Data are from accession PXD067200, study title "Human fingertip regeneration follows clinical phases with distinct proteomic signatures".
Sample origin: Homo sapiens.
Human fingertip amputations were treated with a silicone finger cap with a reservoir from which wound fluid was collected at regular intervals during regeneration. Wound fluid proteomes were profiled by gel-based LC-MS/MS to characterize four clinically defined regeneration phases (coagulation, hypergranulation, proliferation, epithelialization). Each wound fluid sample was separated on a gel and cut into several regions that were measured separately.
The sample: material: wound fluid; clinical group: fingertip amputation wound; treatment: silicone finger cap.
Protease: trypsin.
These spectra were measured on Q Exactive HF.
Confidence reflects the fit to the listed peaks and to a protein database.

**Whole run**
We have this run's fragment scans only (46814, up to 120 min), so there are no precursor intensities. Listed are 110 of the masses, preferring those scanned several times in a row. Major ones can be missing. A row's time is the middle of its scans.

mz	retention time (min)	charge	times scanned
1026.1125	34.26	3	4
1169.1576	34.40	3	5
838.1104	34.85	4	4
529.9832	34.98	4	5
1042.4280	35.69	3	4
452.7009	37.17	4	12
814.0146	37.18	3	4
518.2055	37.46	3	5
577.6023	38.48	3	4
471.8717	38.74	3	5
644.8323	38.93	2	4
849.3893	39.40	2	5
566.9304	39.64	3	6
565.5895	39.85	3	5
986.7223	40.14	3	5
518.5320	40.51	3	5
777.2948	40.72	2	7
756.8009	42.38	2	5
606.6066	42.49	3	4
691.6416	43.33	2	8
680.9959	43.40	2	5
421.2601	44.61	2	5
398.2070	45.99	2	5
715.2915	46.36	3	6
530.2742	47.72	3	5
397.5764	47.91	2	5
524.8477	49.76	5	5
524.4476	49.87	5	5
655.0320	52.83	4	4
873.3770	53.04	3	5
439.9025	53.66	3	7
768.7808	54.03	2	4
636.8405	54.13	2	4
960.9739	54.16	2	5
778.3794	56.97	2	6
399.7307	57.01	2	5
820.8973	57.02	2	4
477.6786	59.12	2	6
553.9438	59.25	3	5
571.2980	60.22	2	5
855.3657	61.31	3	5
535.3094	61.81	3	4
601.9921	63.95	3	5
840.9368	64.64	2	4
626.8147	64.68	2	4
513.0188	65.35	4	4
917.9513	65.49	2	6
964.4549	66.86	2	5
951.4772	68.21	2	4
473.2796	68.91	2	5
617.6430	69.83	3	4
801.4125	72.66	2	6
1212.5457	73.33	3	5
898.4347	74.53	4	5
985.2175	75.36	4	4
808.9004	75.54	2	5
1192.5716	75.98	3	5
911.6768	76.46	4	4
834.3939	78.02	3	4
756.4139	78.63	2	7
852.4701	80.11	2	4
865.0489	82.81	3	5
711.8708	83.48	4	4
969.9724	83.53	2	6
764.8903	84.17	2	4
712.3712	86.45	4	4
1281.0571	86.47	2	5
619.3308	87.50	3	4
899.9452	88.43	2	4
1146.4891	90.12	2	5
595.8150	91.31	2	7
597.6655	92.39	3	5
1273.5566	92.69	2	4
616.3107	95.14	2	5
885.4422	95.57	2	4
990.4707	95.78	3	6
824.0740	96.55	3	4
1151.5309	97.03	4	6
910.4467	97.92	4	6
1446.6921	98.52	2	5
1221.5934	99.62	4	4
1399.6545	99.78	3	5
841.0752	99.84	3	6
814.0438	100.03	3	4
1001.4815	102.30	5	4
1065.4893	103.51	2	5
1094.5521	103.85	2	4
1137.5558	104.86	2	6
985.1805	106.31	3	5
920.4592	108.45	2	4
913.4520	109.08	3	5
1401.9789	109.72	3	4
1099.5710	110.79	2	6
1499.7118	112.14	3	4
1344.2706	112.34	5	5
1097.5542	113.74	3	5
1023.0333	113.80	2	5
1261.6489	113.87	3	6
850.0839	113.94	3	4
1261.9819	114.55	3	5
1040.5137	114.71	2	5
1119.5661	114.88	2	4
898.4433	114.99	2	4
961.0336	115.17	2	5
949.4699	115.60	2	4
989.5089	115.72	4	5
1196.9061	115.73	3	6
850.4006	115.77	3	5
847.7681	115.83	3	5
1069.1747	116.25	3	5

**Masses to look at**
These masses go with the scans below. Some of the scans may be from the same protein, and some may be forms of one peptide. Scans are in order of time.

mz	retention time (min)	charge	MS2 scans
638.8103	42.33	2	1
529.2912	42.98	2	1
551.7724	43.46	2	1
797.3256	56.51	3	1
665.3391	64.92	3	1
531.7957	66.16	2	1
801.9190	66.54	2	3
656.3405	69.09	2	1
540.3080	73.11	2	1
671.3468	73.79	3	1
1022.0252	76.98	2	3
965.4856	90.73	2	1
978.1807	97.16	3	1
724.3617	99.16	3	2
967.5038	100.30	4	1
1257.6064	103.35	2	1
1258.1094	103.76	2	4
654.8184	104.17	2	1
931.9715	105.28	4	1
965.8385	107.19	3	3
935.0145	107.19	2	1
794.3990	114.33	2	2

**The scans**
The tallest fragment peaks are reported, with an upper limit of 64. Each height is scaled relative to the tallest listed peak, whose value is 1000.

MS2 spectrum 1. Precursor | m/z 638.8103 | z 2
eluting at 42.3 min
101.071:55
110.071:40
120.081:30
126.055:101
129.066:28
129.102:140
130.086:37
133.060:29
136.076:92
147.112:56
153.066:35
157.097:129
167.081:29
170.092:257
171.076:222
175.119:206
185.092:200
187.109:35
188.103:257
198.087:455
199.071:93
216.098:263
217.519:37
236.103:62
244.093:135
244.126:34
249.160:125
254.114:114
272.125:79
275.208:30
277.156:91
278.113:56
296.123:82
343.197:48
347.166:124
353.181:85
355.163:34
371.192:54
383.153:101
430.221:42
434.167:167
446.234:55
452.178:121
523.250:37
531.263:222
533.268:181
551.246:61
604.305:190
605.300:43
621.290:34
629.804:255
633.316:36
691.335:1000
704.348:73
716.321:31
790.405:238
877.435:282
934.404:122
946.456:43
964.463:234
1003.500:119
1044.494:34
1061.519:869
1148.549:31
Matched peaks: 691.335 = y7+, 1061.519 = y11+, 198.087 = b2-H2O+, 877.435 = y9+, 216.098 = b2+, 188.103 = a2+, 629.804 = p-H2O++, 790.405 = y8+, 964.463 = y10+, 531.263 = y11++, 175.119 = y1+, 185.092 = internal-SP, 604.305 = y6+, 533.268 = y5+, 129.102 = internal-VG-CO, 157.097 = internal-VG, 347.166 = y3+, 254.114 = internal-SPS-H2O, 383.153 = b4-NH3+, 199.071 = b2-NH3+, 296.123 = b3-NH3+, 272.125 = internal-SPS, 446.234 = y4+, 101.071 = a1+, 371.192 = internal-PSSV, 946.456 = y10-H2O+, 430.221 = y9-H2O++, 187.109 = internal-SV, 1044.494 = y11-NH3+, 1148.549 = y12+, 167.081 = internal-SP-H2O
Candidate peptides:
  QSPSSVSASVGDR	high, 99%

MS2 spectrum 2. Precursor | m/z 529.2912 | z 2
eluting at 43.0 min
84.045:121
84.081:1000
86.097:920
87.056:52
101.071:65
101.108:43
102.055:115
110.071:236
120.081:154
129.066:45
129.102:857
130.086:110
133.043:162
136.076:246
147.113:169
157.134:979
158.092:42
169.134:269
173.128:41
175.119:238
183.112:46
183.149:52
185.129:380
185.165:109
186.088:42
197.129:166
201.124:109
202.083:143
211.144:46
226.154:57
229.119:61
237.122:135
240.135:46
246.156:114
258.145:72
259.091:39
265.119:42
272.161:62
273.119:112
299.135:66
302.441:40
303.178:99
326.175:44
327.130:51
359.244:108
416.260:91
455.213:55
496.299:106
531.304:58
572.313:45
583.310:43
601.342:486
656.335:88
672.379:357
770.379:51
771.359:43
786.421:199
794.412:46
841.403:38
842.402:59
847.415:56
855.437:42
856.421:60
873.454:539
Matched peaks: 157.134 = a2+, 86.097 = immonium L/I, 873.454 = y8+, 601.342 = y5+, 185.129 = b2+, 672.379 = y6+, 175.119 = y1+, 786.421 = y7+, 202.083 = internal-SN, 84.045 = immonium Q-NH3, 273.119 = internal-SNA, 201.124 = internal-LS, 303.178 = y2+, 416.260 = y3+, 101.071 = immonium Q, 272.161 = b3+, 856.421 = y8-NH3+, 87.056 = immonium N, 183.112 = internal-LS-H2O, 186.088 = internal-NA, 158.092 = y1-NH3+, 855.437 = y8-H2O+, 173.128 = internal-LS-CO
Candidate peptides:
  ALSNAANLQR	high, 99%

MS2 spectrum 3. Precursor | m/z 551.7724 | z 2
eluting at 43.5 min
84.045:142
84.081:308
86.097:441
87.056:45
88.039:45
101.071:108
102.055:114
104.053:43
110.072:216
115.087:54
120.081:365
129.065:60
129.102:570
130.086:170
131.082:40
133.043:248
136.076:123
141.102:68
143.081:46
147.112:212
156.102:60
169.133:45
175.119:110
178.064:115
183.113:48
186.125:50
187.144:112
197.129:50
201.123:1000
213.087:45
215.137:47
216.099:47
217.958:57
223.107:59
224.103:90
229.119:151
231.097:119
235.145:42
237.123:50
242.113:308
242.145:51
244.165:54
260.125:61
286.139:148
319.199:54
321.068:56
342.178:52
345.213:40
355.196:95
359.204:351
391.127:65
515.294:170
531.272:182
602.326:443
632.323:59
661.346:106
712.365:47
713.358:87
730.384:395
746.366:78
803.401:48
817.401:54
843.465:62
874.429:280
Matched peaks: 201.123 = a2+, 129.102 = y1-H2O+, 86.097 = immonium L/I, 84.081 = immonium K-NH3, 874.429 = y9+, 147.112 = y1+, 531.272 = y5+, 130.086 = y1-NH3+, 229.119 = b2+, 286.139 = b3+, 746.366 = y7+, 632.323 = y6+, 817.401 = y8+, 319.199 = y3+, 88.039 = a1+, 87.056 = immonium N
Candidate peptides:
  DIGANTPDATK	high, 99%

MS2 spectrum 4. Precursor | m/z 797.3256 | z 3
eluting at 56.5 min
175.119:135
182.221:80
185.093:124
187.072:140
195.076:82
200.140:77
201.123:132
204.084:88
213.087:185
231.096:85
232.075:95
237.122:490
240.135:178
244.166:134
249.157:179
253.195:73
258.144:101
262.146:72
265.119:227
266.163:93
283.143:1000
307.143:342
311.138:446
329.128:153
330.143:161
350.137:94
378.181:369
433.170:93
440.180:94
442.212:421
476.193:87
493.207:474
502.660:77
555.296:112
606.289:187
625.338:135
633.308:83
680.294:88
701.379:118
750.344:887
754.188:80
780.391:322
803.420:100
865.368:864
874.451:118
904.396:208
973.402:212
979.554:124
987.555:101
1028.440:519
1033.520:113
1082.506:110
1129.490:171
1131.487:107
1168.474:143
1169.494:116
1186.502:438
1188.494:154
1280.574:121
Matched peaks: 283.143 = a2+, 750.344 = y7+, 865.368 = y8+, 1028.440 = y9+, 237.122 = internal-TY-CO, 493.207 = y4+, 311.138 = b2+, 1186.502 = y11+, 378.181 = y3+, 307.143 = y2+, 265.119 = internal-TY, 973.402 = b7+, 606.289 = y5+, 240.135 = internal-EK-H2O, 1129.490 = y10+, 187.072 = internal-DA, 201.123 = internal-SI, 258.144 = internal-EK, 232.075 = internal-C(cam)A, 440.180 = b3+, 680.294 = b5-NH3+
Candidate peptides:
  FYEKEM(ox)EC(cam)AGTYDGSIDAC(cam)K	high, 99%

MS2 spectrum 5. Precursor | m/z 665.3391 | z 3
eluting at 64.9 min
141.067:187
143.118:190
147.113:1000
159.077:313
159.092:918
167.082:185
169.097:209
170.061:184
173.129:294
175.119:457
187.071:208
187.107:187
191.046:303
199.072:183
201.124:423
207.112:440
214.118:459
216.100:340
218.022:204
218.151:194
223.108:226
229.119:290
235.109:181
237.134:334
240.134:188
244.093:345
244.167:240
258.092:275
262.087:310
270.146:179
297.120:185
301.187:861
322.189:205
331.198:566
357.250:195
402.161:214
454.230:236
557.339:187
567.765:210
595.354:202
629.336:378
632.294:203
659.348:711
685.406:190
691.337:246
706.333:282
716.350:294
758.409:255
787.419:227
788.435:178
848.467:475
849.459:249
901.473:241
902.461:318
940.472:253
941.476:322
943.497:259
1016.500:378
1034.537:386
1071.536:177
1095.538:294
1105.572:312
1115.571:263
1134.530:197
Matched peaks: 147.113 = y1+, 159.092 = immonium W, 301.187 = y3+, 659.348 = p-H2O+++, 848.467 = y7+, 1034.537 = y8+, 159.077 = b2+, 1105.572 = y9+, 685.406 = y6+, 240.134 = internal-GIS(-h2o), 187.107 = y2-NH3+, 557.339 = y5+, 141.067 = b2-H2O+, 270.146 = internal-IS(-h2o)S
Candidate peptides:
  ASQGIS(-h2o)SYLAWYQQKPGK	very low, 15%
  ASQGISS(-h2o)YLAWYQQKPGK	very low, 15%
The site of the modification is ambiguous.

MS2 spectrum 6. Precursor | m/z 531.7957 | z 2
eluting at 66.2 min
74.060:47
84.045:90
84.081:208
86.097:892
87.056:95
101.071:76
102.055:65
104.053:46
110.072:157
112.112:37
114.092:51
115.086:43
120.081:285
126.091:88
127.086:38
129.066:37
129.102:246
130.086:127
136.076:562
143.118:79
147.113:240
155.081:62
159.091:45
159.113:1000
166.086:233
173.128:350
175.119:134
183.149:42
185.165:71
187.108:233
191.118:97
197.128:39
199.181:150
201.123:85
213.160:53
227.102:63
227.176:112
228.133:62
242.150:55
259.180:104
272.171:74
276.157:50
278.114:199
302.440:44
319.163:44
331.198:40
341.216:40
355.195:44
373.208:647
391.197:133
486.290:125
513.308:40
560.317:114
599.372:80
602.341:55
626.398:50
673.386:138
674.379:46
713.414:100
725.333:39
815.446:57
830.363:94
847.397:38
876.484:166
Matched peaks: 86.097 = immonium L/I, 129.102 = y1-H2O+, 147.113 = y1+, 84.081 = immonium K-NH3, 199.181 = a2+, 673.386 = b6+, 130.086 = y1-NH3+, 560.317 = b5+, 227.176 = b2+, 87.056 = immonium N, 84.045 = immonium E-H2O, 102.055 = immonium E, 276.157 = y2+, 74.060 = immonium T, 104.053 = immonium M
Candidate peptides:
  LITMTINEK	high, 98%

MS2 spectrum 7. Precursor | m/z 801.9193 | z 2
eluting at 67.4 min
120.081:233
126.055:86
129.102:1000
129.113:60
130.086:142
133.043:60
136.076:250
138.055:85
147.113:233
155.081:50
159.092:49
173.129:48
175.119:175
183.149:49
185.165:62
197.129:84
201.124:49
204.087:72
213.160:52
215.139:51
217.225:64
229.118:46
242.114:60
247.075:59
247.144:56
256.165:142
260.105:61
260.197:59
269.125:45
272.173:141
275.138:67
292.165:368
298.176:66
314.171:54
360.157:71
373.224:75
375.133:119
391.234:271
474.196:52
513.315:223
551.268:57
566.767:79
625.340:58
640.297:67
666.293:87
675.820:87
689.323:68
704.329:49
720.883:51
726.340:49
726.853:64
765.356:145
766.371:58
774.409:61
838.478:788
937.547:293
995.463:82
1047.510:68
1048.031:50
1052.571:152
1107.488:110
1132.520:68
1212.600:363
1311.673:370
Matched peaks: 838.478 = y7+, 1311.673 = y11+, 292.165 = b2+, 1212.600 = y10+, 937.547 = y8+, 391.234 = b3+, 136.076 = immonium Y, 513.315 = y4+, 175.119 = y1+, 1052.571 = y9+, 765.356 = b6+, 272.173 = y2+, 375.133 = internal-VC(cam)D, 666.293 = b5+, 197.129 = internal-VP, 373.224 = b3-H2O+, 275.138 = b2-NH3+, 260.105 = internal-VC(cam), 129.113 = immonium R, 133.043 = immonium C(cam), 551.268 = b4+, 201.124 = internal-LD-CO, 229.118 = internal-LD
Candidate peptides:
  YKVC(cam)DVPLDQLPR	high, 99%

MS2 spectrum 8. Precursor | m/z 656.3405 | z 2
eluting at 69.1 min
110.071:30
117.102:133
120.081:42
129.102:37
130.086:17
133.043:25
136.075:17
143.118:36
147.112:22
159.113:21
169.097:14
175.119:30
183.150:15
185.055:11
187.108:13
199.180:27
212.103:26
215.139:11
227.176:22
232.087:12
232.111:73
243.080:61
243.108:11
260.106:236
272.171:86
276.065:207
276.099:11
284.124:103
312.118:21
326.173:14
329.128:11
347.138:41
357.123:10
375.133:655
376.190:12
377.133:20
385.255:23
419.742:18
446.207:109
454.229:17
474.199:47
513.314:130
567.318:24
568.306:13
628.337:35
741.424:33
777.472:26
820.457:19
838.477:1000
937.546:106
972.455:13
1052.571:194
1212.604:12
Compared with scan 7, the neutral mass is about 291.16 Da lighter. Shared peaks include scan 7's y1+, y2+, y4+, y7+, y8+, y9+ and y10+. Moved by the same mass: that scan's b4+ to 260.106 (b2+ here), b5+ to 375.133 (b3+ here), b6+ to 474.199 (b4+ here).
Matched peaks: 838.477 = y7+, 375.133 = b3+, 260.106 = b2+, 276.065 = internal-C(cam)D, 1052.571 = y9+, 513.314 = y4+, 446.207 = a4+, 937.546 = y8+, 272.171 = y2+, 232.111 = a2+, 474.199 = b4+, 347.138 = a3+, 628.337 = y5+, 741.424 = y6+, 175.119 = y1+, 133.043 = immonium C(cam), 385.255 = y3+, 419.742 = y7++, 454.229 = internal-PLDQ, 326.173 = internal-PLD, 1212.604 = y10+, 357.123 = b3-H2O+
Candidate peptides:
  VC(cam)DVPLDQLPR	high, 99%

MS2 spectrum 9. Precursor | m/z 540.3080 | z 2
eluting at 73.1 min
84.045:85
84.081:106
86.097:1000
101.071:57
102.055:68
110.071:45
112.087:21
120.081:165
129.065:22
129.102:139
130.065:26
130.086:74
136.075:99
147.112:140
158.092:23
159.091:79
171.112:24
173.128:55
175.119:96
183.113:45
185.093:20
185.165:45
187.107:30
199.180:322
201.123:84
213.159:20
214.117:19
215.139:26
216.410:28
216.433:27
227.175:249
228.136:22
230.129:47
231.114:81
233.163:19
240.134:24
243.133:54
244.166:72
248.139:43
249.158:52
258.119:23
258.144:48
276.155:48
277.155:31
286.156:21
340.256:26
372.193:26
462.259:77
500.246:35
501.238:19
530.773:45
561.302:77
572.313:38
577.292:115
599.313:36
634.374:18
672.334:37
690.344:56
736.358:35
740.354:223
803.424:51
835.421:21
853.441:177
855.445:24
Matched peaks: 86.097 = immonium L/I, 199.180 = a2+, 227.175 = b2+, 740.354 = y6+, 853.441 = y7+, 577.292 = y5+, 136.075 = immonium Y, 175.119 = y1+, 84.045 = immonium E-H2O, 102.055 = immonium E, 249.158 = internal-IY-CO, 277.155 = internal-IY, 187.107 = internal-VS, 340.256 = b3+, 158.092 = y1-NH3+, 112.087 = immonium R-NH3
Candidate peptides:
  LLIYEVSSR	fairly high, 95%

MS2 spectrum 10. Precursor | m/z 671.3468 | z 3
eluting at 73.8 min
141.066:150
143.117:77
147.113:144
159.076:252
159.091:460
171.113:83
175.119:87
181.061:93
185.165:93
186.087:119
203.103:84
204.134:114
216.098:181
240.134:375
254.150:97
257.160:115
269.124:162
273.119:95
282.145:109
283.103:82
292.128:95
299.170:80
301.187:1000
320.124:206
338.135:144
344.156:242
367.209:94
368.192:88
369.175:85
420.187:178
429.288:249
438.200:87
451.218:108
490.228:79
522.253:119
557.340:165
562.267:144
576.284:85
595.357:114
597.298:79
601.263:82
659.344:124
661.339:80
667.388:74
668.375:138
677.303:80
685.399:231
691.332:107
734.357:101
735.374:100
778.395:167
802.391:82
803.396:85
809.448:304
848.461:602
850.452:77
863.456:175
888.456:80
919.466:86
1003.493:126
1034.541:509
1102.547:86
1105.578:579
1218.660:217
Matched peaks: 301.187 = y3+, 848.461 = y7+, 1105.578 = y9+, 1034.541 = y8+, 159.091 = immonium W, 159.076 = b2+, 344.156 = b4+, 685.399 = y6+, 1218.660 = y10+, 320.124 = internal-SSY-H2O, 216.098 = internal-SQ, 420.187 = internal-YQQ, 863.456 = y15++, 778.395 = y13++, 557.340 = y5+, 269.124 = b3-H2O+, 141.066 = b2-H2O+, 147.113 = y1+, 338.135 = internal-SSY, 668.375 = y6-NH3+, 186.087 = internal-QG, 257.160 = internal-QK, 204.134 = y2+, 451.218 = internal-ISSY, 292.128 = internal-YQ, 273.119 = internal-SQG, 171.113 = internal-GI, 299.170 = internal-QGI, 143.117 = internal-GI-CO
Candidate peptides:
  ASQGISSYLAWYQQKPGK	high, 99%

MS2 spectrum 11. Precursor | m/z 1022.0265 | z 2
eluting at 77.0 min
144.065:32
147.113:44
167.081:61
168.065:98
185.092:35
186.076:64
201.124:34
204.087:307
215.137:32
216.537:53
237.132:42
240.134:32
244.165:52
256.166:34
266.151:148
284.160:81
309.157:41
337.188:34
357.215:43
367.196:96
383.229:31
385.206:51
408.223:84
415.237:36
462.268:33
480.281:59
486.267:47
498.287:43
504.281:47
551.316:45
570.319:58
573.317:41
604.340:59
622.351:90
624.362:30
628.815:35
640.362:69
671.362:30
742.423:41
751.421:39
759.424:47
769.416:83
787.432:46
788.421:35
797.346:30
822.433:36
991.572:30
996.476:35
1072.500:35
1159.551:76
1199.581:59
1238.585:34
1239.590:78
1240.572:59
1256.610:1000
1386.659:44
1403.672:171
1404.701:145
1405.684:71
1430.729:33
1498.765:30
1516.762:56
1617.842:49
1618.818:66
Matched peaks: 1256.610 = y11+, 1403.672 = y12+, 266.151 = internal-PSV-H2O, 622.351 = b7-H2O+, 408.223 = b5-H2O+, 769.416 = b8-H2O+, 284.160 = internal-PSV, 1239.590 = y11-NH3+, 1159.551 = y10+, 640.362 = b7+, 167.081 = internal-PS-H2O, 1516.762 = y13+, 385.206 = internal-PSVT, 1617.842 = y14+, 787.432 = b8+, 147.113 = y1+, 1386.659 = y12-NH3+, 309.157 = b4-H2O+, 185.092 = internal-PS, 628.815 = y11++, 201.124 = internal-VT, 1238.585 = y11-H2O+, 240.134 = b3+, 215.137 = internal-TL, 1498.765 = y13-H2O+
Candidate peptides:
  AAPSVTLFPPSSE(cam)ELQANK	very low, 20%
  AAPSVTLFPPSSEE(cam)LQANK	very low, 20%
The site of the modification is ambiguous.

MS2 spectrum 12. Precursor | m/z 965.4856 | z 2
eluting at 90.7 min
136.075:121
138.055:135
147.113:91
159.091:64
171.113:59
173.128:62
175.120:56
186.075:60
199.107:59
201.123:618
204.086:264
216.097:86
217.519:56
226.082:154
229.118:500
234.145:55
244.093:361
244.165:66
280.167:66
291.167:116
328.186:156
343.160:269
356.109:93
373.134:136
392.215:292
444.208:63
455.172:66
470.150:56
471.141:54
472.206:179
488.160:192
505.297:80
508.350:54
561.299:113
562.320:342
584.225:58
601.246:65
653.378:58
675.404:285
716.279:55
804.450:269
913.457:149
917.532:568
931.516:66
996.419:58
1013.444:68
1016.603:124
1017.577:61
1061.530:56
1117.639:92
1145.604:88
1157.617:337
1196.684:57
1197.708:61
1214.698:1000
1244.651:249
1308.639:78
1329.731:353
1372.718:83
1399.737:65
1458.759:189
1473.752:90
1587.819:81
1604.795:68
Matched peaks: 1214.698 = y12+, 201.123 = a2+, 917.532 = y9+, 229.118 = b2+, 244.093 = internal-NE, 1329.731 = y13+, 562.320 = y6+, 392.215 = y4+, 675.404 = y7+, 343.160 = b3+, 804.450 = y8+, 488.160 = internal-NEED, 1458.759 = y14+, 472.206 = b4+, 226.082 = internal-NE-H2O, 373.134 = internal-NEE, 1016.603 = y10+, 291.167 = y3+, 1117.639 = y11+, 147.113 = y1+, 216.097 = internal-NE-CO, 1587.819 = y15+, 505.297 = y5+, 1013.444 = b9+, 455.172 = b4-NH3+, 601.246 = b5+, 444.208 = a4+, 171.113 = internal-LG, 199.107 = internal-PT, 584.225 = b5-NH3+, 996.419 = b9-NH3+, 1196.684 = y12-H2O+, 716.279 = b6+, 234.145 = y2+
Candidate peptides:
  DLNEEDPTVLELGITGSK	high, 99%

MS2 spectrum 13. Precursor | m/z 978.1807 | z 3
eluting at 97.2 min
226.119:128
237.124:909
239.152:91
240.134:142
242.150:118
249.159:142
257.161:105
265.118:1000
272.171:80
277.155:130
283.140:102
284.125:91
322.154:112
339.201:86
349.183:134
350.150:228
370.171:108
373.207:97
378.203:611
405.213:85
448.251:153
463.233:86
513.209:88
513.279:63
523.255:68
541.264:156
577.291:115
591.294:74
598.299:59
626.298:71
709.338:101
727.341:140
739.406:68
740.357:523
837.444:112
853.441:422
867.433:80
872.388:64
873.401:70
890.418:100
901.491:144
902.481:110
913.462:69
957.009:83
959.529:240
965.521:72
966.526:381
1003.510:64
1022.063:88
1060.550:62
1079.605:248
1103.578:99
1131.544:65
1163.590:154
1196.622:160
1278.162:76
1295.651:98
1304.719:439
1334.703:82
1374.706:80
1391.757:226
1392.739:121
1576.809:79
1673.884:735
Compared with scan 9, this peptide measures about 1852.92 Da heavier. Recurring here: that scan's y5+, y6+ and y7+.
Matched peaks: 265.118 = b2+, 237.124 = a2+, 1673.884 = y15+, 378.203 = b3+, 740.357 = y6+, 1304.719 = y11+, 853.441 = y7+, 966.526 = y8+, 1079.605 = y9+, 350.150 = internal-YW, 1391.757 = y12+, 1196.622 = y20++, 541.264 = b4+, 448.251 = y4+, 901.491 = y16++, 249.159 = internal-YL-CO, 727.341 = b5+, 349.183 = y3+, 277.155 = internal-YL, 226.119 = internal-PQ, 242.150 = internal-LQ, 577.291 = y5+, 322.154 = internal-YW-CO, 837.444 = y15++, 370.171 = internal-PGQS, 257.161 = internal-QK, 283.140 = internal-PGQ, 709.338 = b5-H2O+, 890.418 = b6+, 1103.578 = y19++, 513.209 = internal-YWY, 1022.063 = y18++, 463.233 = internal-LYW, 339.201 = internal-PQL, 405.213 = internal-YLQ, 957.009 = y17-NH3++, 1334.703 = y22++, 1374.706 = y12-NH3+, 1576.809 = y14+, 1278.162 = y21++, 591.294 = internal-WYLQ, 965.521 = y17++, 626.298 = internal-YLYW, 523.255 = b4-H2O+, 1131.544 = b8+, 872.388 = b6-H2O+
Candidate peptides:
  TYLYWYLQKPGQSPQLLIYEVSSR	high, 99%

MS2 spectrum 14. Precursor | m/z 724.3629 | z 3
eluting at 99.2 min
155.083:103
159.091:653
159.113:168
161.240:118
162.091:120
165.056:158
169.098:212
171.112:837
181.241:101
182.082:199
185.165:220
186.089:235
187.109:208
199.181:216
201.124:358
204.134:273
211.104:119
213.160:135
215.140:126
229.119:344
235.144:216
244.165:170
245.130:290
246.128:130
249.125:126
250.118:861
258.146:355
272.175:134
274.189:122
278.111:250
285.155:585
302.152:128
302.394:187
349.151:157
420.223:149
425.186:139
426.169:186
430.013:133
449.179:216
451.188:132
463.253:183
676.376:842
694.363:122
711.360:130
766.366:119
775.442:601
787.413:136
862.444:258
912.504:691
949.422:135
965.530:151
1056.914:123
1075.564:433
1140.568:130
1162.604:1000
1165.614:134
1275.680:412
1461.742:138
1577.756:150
Matched peaks: 1162.604 = y10+, 250.118 = internal-NY-CO, 676.376 = y6+, 171.112 = b2+, 912.504 = y8+, 159.091 = immonium W, 775.442 = y7+, 285.155 = b3+, 1075.564 = y9+, 1275.680 = y11+, 201.124 = y2-H2O+, 245.130 = internal-PF, 278.111 = internal-NY, 186.089 = internal-AN, 449.179 = internal-FDW, 463.253 = y4+, 349.151 = internal-ANY, 1461.742 = y12+
Candidate peptides:
  VANYFDWISYHVGRPFIS	high, 99%

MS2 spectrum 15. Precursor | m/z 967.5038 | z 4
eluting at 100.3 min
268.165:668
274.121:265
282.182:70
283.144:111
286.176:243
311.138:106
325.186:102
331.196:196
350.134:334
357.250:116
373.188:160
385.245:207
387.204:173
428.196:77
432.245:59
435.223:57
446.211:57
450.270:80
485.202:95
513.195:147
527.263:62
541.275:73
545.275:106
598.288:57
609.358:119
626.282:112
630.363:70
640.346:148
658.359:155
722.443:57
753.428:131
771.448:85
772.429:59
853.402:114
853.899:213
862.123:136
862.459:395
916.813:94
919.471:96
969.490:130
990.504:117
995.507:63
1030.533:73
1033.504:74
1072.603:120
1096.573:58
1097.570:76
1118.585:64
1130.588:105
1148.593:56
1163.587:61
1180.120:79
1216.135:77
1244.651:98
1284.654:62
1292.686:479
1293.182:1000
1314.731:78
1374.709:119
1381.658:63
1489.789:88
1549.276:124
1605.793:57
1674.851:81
Matched peaks: 1293.182 = y26++ isotope, 268.165 = b3-H2O+, 1292.686 = y26++, 862.459 = y8+, 350.134 = internal-SDF, 274.121 = internal-C(cam)L, 286.176 = b3+, 385.245 = b4+, 331.196 = y3+, 387.204 = internal-C(cam)LI, 373.188 = y7-H2O++, 658.359 = b6+, 640.346 = b6-H2O+, 513.195 = internal-SDFY, 862.123 = y26+++, 753.428 = b7-H2O+, 990.504 = y10+, 357.250 = a4+, 283.144 = internal-FY-CO, 545.275 = b5+, 311.138 = internal-FY, 1130.588 = y22++, 325.186 = internal-PGAV, 919.471 = y9+, 771.448 = b7+, 1674.851 = y17+, 1180.120 = y23++, 1314.731 = y13+, 1030.533 = y20++, 630.363 = a6+, 1118.585 = y11+, 527.263 = b5-H2O+, 432.245 = y4+
Candidate peptides:
  ATLVC(cam)LISDFYPGAVTVAWKADSSPVKAGVETTTPSK	fairly high, 90%

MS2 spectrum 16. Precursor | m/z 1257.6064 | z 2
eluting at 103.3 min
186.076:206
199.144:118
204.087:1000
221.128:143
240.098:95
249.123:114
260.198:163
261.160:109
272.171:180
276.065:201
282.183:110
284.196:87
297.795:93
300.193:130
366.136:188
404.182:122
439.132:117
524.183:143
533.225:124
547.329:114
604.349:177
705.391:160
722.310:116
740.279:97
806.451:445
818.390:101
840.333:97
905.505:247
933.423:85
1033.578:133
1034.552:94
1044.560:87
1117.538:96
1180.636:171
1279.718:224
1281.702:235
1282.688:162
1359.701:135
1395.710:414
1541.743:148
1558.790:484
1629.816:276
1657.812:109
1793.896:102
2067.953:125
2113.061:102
Matched peaks: 1558.790 = y14+, 806.451 = y8+, 1395.710 = y13+, 1629.816 = y15+, 905.505 = y9+, 1281.702 = y12+, 276.065 = internal-C(cam)D, 604.349 = y6+, 1180.636 = y11+, 260.198 = y2+, 705.391 = y7+, 1541.743 = y14-NH3+, 524.183 = internal-TFC(cam)D, 221.128 = internal-TF-CO, 1033.578 = y10+, 300.193 = b3+, 2067.953 = y18+, 199.144 = b2+, 722.310 = b6+, 249.123 = internal-TF, 547.329 = y5+, 282.183 = b3-H2O+
Candidate peptides:
  VVTFC(cam)DYAYNTFQVTTGGMVLK	high, 99%

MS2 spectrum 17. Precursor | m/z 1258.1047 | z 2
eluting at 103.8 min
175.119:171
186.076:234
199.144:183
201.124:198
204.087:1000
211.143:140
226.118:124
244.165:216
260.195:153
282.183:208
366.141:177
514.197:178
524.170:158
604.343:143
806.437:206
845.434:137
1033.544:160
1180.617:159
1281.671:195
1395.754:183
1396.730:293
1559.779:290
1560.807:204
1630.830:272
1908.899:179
Against scan 16, this peptide measures about 1.00 Da heavier. Recurring here: scan 16's b2+, y2+, y6+, y8+ and y11+. Shifted by that mass: scan 16's y13+ to 1396.730, y14+ to 1559.779, y15+ to 1630.830.
Matched peaks: 1396.730 = y13+, 1559.779 = y14+, 1630.830 = y15+, 282.183 = b3-H2O+, 806.437 = y8+, 201.124 = internal-VT, 1281.671 = y12+, 199.144 = b2+, 1908.899 = y17+, 1180.617 = y11+, 260.195 = y2+, 604.343 = y6+
Candidate peptides:
  VVTFC(cam)DYAYN(deam)TFQVTTGGMVLK	fairly high, 85%

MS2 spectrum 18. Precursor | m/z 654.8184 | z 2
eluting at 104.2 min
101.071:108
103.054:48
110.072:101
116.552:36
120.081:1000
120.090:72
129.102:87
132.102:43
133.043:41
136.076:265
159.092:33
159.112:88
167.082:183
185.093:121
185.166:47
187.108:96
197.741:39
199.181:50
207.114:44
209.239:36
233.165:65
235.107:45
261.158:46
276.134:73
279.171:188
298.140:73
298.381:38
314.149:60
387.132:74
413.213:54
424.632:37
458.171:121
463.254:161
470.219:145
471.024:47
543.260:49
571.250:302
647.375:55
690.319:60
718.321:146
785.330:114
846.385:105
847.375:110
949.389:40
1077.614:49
Matched peaks: 120.081 = immonium F, 571.250 = b5+, 279.171 = y2+, 167.082 = internal-PS-H2O, 463.254 = y4+, 718.321 = b6+, 458.171 = b4+, 185.093 = internal-PS, 101.071 = immonium Q, 846.385 = b7+, 387.132 = b3+, 276.134 = internal-FQ, 298.140 = internal-PEA, 543.260 = a5+, 261.158 = y2-H2O+, 235.107 = internal-SF, 207.114 = internal-SF-CO, 132.102 = y1+, 133.043 = a1+
Candidate peptides:
  C(cam)PEALFQPSFL	medium, 80%
  C(cam)PEAIFQPSFL	very low, 20%
Mass alone cannot separate the I and L versions.

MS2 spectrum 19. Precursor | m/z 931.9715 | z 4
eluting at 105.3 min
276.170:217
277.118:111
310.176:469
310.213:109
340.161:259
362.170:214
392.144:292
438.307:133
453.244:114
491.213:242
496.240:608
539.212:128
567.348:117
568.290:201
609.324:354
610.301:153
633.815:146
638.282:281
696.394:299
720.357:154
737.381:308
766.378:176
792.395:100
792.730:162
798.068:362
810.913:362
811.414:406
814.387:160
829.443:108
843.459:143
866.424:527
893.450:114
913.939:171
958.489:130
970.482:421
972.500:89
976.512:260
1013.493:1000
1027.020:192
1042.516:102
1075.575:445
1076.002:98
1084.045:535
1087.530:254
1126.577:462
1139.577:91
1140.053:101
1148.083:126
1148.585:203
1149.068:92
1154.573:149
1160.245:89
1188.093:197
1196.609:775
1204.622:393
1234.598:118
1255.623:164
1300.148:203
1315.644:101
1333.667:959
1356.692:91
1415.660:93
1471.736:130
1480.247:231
Matched peaks: nothing assigned
Candidate peptides: no peptide assigned

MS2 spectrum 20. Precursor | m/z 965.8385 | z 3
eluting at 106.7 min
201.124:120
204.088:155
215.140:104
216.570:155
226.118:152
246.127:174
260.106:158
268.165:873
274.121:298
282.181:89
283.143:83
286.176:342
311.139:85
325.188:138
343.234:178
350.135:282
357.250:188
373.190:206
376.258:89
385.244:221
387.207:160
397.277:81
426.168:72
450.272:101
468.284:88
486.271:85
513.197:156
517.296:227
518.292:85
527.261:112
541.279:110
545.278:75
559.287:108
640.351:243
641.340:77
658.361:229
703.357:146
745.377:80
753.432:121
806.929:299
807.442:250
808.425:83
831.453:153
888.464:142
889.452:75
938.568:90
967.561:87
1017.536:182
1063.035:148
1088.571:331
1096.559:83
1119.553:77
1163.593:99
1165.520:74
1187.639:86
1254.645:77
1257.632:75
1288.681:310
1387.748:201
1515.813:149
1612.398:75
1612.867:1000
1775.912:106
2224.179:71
Compared with scan 15, this peptide measures about 971.49 Da lighter. Shared peaks include that scan's b3+, b4+, b5+ and b6+. Shifted by that mass, divided by the ion's charge: that scan's y13+ to 343.234 (y3+ here), y17+ to 703.357 (y7+ here), y26++ to 806.929 (y16++ here).
Matched peaks: 1612.867 = y16+, 268.165 = b3-H2O+, 286.176 = b3+, 1088.571 = y10+, 1288.681 = y12+, 806.929 = y16++, 274.121 = internal-C(cam)L, 350.135 = internal-SDF, 640.351 = b6-H2O+, 658.361 = b6+, 517.296 = y5+, 385.244 = b4+, 373.190 = internal-LVC(cam), 1387.748 = y13+, 357.250 = a4+, 1017.536 = y9+, 343.234 = y3+, 246.127 = internal-C(cam)L-CO, 387.207 = internal-C(cam)LI, 260.106 = internal-VC(cam), 513.197 = internal-SDFY, 831.453 = y8+, 226.118 = internal-PGA, 1515.813 = y15+, 1063.035 = y20++, 703.357 = y7+, 888.464 = y17++, 325.188 = internal-PGAV, 753.432 = b7-H2O+, 201.124 = internal-IS, 527.261 = b5-H2O+, 1775.912 = y17+, 215.140 = internal-TL, 1187.639 = y11+, 311.139 = internal-FY, 486.271 = internal-LVC(cam)L, 283.143 = internal-FY-CO, 545.278 = b5+, 426.168 = internal-DFY
Candidate peptides:
  ATLVC(cam)LISDFYPGAVTVAWKADSSPVK	high, 99%

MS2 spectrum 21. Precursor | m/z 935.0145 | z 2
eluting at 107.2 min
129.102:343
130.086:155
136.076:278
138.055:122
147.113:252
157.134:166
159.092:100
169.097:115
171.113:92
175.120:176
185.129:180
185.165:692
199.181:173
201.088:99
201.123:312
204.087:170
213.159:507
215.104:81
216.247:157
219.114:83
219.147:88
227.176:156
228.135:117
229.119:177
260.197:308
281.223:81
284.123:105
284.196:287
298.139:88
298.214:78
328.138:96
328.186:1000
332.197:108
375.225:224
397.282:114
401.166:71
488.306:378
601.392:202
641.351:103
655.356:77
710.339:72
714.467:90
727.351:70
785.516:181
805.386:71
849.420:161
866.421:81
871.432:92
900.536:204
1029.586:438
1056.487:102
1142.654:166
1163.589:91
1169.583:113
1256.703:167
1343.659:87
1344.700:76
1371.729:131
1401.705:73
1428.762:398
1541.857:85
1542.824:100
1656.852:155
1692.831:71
Matched peaks: 328.186 = b3+, 185.165 = a2+, 213.159 = b2+, 1029.586 = y9+, 1428.762 = y13+, 488.306 = y4+, 129.102 = y1-H2O+, 201.123 = internal-DL-CO, 260.197 = y2+, 147.113 = y1+, 375.225 = y3+, 900.536 = y8+, 601.392 = y5+, 785.516 = y7+, 185.129 = internal-AL, 229.119 = internal-DL, 199.181 = internal-LI-CO, 1256.703 = y11+, 157.134 = internal-AL-CO, 1142.654 = y10+, 227.176 = internal-LI, 1656.852 = y15+, 130.086 = y1-NH3+, 1371.729 = y12+, 228.135 = internal-NL, 171.113 = internal-LG, 714.467 = y6+, 1541.857 = y14+, 215.104 = internal-VD, 298.214 = internal-ALI, 710.339 = b7-NH3+, 401.166 = internal-DLGD, 727.351 = b7+
Candidate peptides:
  IVDLGDNLEDALILDIK	high, 99%

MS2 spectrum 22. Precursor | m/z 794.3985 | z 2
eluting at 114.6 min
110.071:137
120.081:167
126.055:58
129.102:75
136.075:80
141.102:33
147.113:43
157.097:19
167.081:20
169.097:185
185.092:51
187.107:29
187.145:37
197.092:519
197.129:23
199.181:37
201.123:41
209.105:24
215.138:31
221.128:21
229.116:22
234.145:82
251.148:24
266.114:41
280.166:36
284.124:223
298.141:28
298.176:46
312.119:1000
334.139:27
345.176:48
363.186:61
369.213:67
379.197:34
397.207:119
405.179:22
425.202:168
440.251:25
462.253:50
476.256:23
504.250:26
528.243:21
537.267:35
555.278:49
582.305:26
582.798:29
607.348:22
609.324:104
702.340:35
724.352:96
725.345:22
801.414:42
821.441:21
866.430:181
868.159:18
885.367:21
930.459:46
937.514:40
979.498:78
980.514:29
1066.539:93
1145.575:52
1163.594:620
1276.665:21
Matched peaks: nothing assigned
Candidate peptides: no reliable match

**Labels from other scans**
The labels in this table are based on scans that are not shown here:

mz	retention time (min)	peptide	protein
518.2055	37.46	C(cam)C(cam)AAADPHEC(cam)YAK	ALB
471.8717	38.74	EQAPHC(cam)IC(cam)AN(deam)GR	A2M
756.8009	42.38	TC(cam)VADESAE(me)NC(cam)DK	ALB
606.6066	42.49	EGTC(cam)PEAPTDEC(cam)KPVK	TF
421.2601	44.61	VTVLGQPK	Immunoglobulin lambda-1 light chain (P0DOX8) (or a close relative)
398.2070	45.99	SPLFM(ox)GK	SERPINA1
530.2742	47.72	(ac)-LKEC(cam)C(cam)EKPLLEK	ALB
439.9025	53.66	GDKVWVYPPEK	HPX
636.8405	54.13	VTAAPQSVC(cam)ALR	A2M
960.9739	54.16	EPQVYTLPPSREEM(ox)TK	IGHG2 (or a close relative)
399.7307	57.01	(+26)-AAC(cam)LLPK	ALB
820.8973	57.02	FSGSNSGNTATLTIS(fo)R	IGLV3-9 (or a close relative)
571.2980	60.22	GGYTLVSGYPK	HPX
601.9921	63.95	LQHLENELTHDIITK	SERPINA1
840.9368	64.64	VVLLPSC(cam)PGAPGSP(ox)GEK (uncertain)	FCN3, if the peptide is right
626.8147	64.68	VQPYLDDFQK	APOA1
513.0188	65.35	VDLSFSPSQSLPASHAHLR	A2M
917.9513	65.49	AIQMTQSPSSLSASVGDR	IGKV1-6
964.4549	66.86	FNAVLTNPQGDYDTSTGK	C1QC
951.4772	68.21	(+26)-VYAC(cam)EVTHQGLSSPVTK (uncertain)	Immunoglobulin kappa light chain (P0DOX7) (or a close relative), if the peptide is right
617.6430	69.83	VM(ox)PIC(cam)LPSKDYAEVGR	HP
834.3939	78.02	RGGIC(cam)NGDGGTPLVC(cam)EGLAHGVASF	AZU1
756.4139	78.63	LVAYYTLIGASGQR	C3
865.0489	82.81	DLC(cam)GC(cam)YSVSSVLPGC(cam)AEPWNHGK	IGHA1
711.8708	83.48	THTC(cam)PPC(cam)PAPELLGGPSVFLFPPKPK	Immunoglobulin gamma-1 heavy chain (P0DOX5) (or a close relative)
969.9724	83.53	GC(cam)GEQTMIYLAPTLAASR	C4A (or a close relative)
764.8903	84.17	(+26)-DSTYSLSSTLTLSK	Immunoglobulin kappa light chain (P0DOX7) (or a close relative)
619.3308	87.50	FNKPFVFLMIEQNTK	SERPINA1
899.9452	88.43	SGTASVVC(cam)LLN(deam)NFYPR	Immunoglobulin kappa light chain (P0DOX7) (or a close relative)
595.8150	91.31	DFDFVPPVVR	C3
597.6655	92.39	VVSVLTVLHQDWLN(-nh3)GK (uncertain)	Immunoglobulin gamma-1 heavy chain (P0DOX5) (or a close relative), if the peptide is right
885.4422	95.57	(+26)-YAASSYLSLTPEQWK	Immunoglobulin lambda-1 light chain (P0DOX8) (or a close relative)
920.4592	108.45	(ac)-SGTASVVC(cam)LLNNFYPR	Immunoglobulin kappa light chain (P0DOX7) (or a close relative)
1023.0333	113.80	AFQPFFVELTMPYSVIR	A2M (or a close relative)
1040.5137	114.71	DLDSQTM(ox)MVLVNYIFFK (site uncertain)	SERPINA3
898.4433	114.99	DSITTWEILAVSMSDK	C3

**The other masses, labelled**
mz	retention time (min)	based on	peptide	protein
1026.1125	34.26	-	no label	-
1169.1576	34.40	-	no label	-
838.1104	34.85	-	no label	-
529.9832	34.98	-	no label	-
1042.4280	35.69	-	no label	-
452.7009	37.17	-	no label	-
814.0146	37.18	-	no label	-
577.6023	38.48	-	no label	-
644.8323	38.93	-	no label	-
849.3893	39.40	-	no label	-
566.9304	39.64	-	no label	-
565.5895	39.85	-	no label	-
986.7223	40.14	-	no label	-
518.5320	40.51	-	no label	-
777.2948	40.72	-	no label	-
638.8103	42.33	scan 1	QSPSSVSASVGDR	IGKV1D-12 (or a close relative)
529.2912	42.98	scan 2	ALSNAANLQR	SPTA1
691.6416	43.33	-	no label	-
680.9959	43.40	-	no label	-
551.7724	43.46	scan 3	DIGANTPDATK	PGLYRP2
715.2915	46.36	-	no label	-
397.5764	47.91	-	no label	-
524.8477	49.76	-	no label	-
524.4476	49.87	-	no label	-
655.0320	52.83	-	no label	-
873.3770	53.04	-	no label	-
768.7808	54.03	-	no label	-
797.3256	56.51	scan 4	FYEKEM(ox)EC(cam)AGTYDGSIDAC(cam)K	CFI
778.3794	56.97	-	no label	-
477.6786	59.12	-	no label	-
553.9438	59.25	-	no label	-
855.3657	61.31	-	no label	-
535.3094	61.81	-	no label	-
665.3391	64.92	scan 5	ASQGIS(-h2o)SYLAWYQQKPGK (only a guess)	IGKV1-8 (or a close relative), if the peptide is right
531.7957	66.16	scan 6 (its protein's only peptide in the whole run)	LITMTINEK	NF1 (rests on one peptide)
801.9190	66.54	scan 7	YKVC(cam)DVPLDQLPR	BPGM
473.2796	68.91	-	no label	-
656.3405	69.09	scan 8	VC(cam)DVPLDQLPR	BPGM
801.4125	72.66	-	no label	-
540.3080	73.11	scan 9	LLIYEVSSR	IGKV2-29
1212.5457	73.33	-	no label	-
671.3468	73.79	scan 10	ASQGISSYLAWYQQKPGK	IGKV1-8 (or a close relative)
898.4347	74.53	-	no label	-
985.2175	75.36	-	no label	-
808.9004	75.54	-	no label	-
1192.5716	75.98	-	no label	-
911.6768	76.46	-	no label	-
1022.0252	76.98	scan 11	AAPSVTLFPPSSE(cam)ELQANK (only a guess)	IGLC2 (or a close relative), if the peptide is right
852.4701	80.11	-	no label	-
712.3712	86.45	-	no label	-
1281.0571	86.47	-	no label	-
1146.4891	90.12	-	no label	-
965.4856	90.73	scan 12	DLNEEDPTVLELGITGSK	PON1
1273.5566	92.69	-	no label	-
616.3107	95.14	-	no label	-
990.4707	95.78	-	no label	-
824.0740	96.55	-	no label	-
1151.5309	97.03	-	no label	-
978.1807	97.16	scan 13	TYLYWYLQKPGQSPQLLIYEVSSR	IGKV2-29
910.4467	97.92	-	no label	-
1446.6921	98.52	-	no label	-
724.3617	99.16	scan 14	VANYFDWISYHVGRPFIS	CFI
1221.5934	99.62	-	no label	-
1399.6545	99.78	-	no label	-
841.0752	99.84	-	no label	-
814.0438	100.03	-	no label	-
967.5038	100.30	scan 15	ATLVC(cam)LISDFYPGAVTVAWKADSSPVKAGVETTTPSK	IGLC2 (or a close relative)
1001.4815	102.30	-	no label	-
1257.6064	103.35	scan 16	VVTFC(cam)DYAYNTFQVTTGGMVLK	C1QB
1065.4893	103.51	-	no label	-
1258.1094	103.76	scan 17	VVTFC(cam)DYAYN(deam)TFQVTTGGMVLK	C1QB
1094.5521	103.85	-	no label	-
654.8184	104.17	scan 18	C(cam)PEALFQPSFL (I or L uncertain)	ACTG1 (or a close relative)
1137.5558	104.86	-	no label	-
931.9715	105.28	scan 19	no label	-
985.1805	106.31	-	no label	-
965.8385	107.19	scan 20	ATLVC(cam)LISDFYPGAVTVAWKADSSPVK	IGLC2 (or a close relative)
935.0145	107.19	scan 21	IVDLGDNLEDALILDIK	SPTA1
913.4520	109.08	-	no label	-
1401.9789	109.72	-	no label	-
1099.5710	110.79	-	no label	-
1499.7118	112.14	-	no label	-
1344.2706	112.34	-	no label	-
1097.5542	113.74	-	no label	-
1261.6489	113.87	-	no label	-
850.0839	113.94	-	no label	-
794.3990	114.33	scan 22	no label	-
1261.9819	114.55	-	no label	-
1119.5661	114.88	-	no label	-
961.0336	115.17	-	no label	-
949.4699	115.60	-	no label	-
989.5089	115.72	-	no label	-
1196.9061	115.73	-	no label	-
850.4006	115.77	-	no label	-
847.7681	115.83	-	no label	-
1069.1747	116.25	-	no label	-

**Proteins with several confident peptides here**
- Scans 2 and 21: 2 peptides of Spectrin alpha chain, erythrocytic 1 (SPTA1, P02549). These scans cover residues 259-268 and 2216-2232 of its 2419 residues.
- Scans 4 and 14: 2 peptides of Complement factor I (CFI, P05156). These scans cover residues 503-522 and 562-579 of its 583 residues.
- Scans 7 and 8: 2 peptides of Bisphosphoglycerate mutase (BPGM, P07738). These scans cover residues 142-154 of its 259 residues.
- Scans 9 and 13: 2 peptides of Immunoglobulin kappa variable 2-29 (IGKV2-29, A2NJV5). These scans cover residues 56-79 of its 120 residues.
- Scans 15 and 20: 2 peptides of Immunoglobulin lambda constant 2 (IGLC2, P0DOY2). These scans cover residues 24-60 of its 106 residues. Each could also come from a close relative. Scan 11 may belong here too.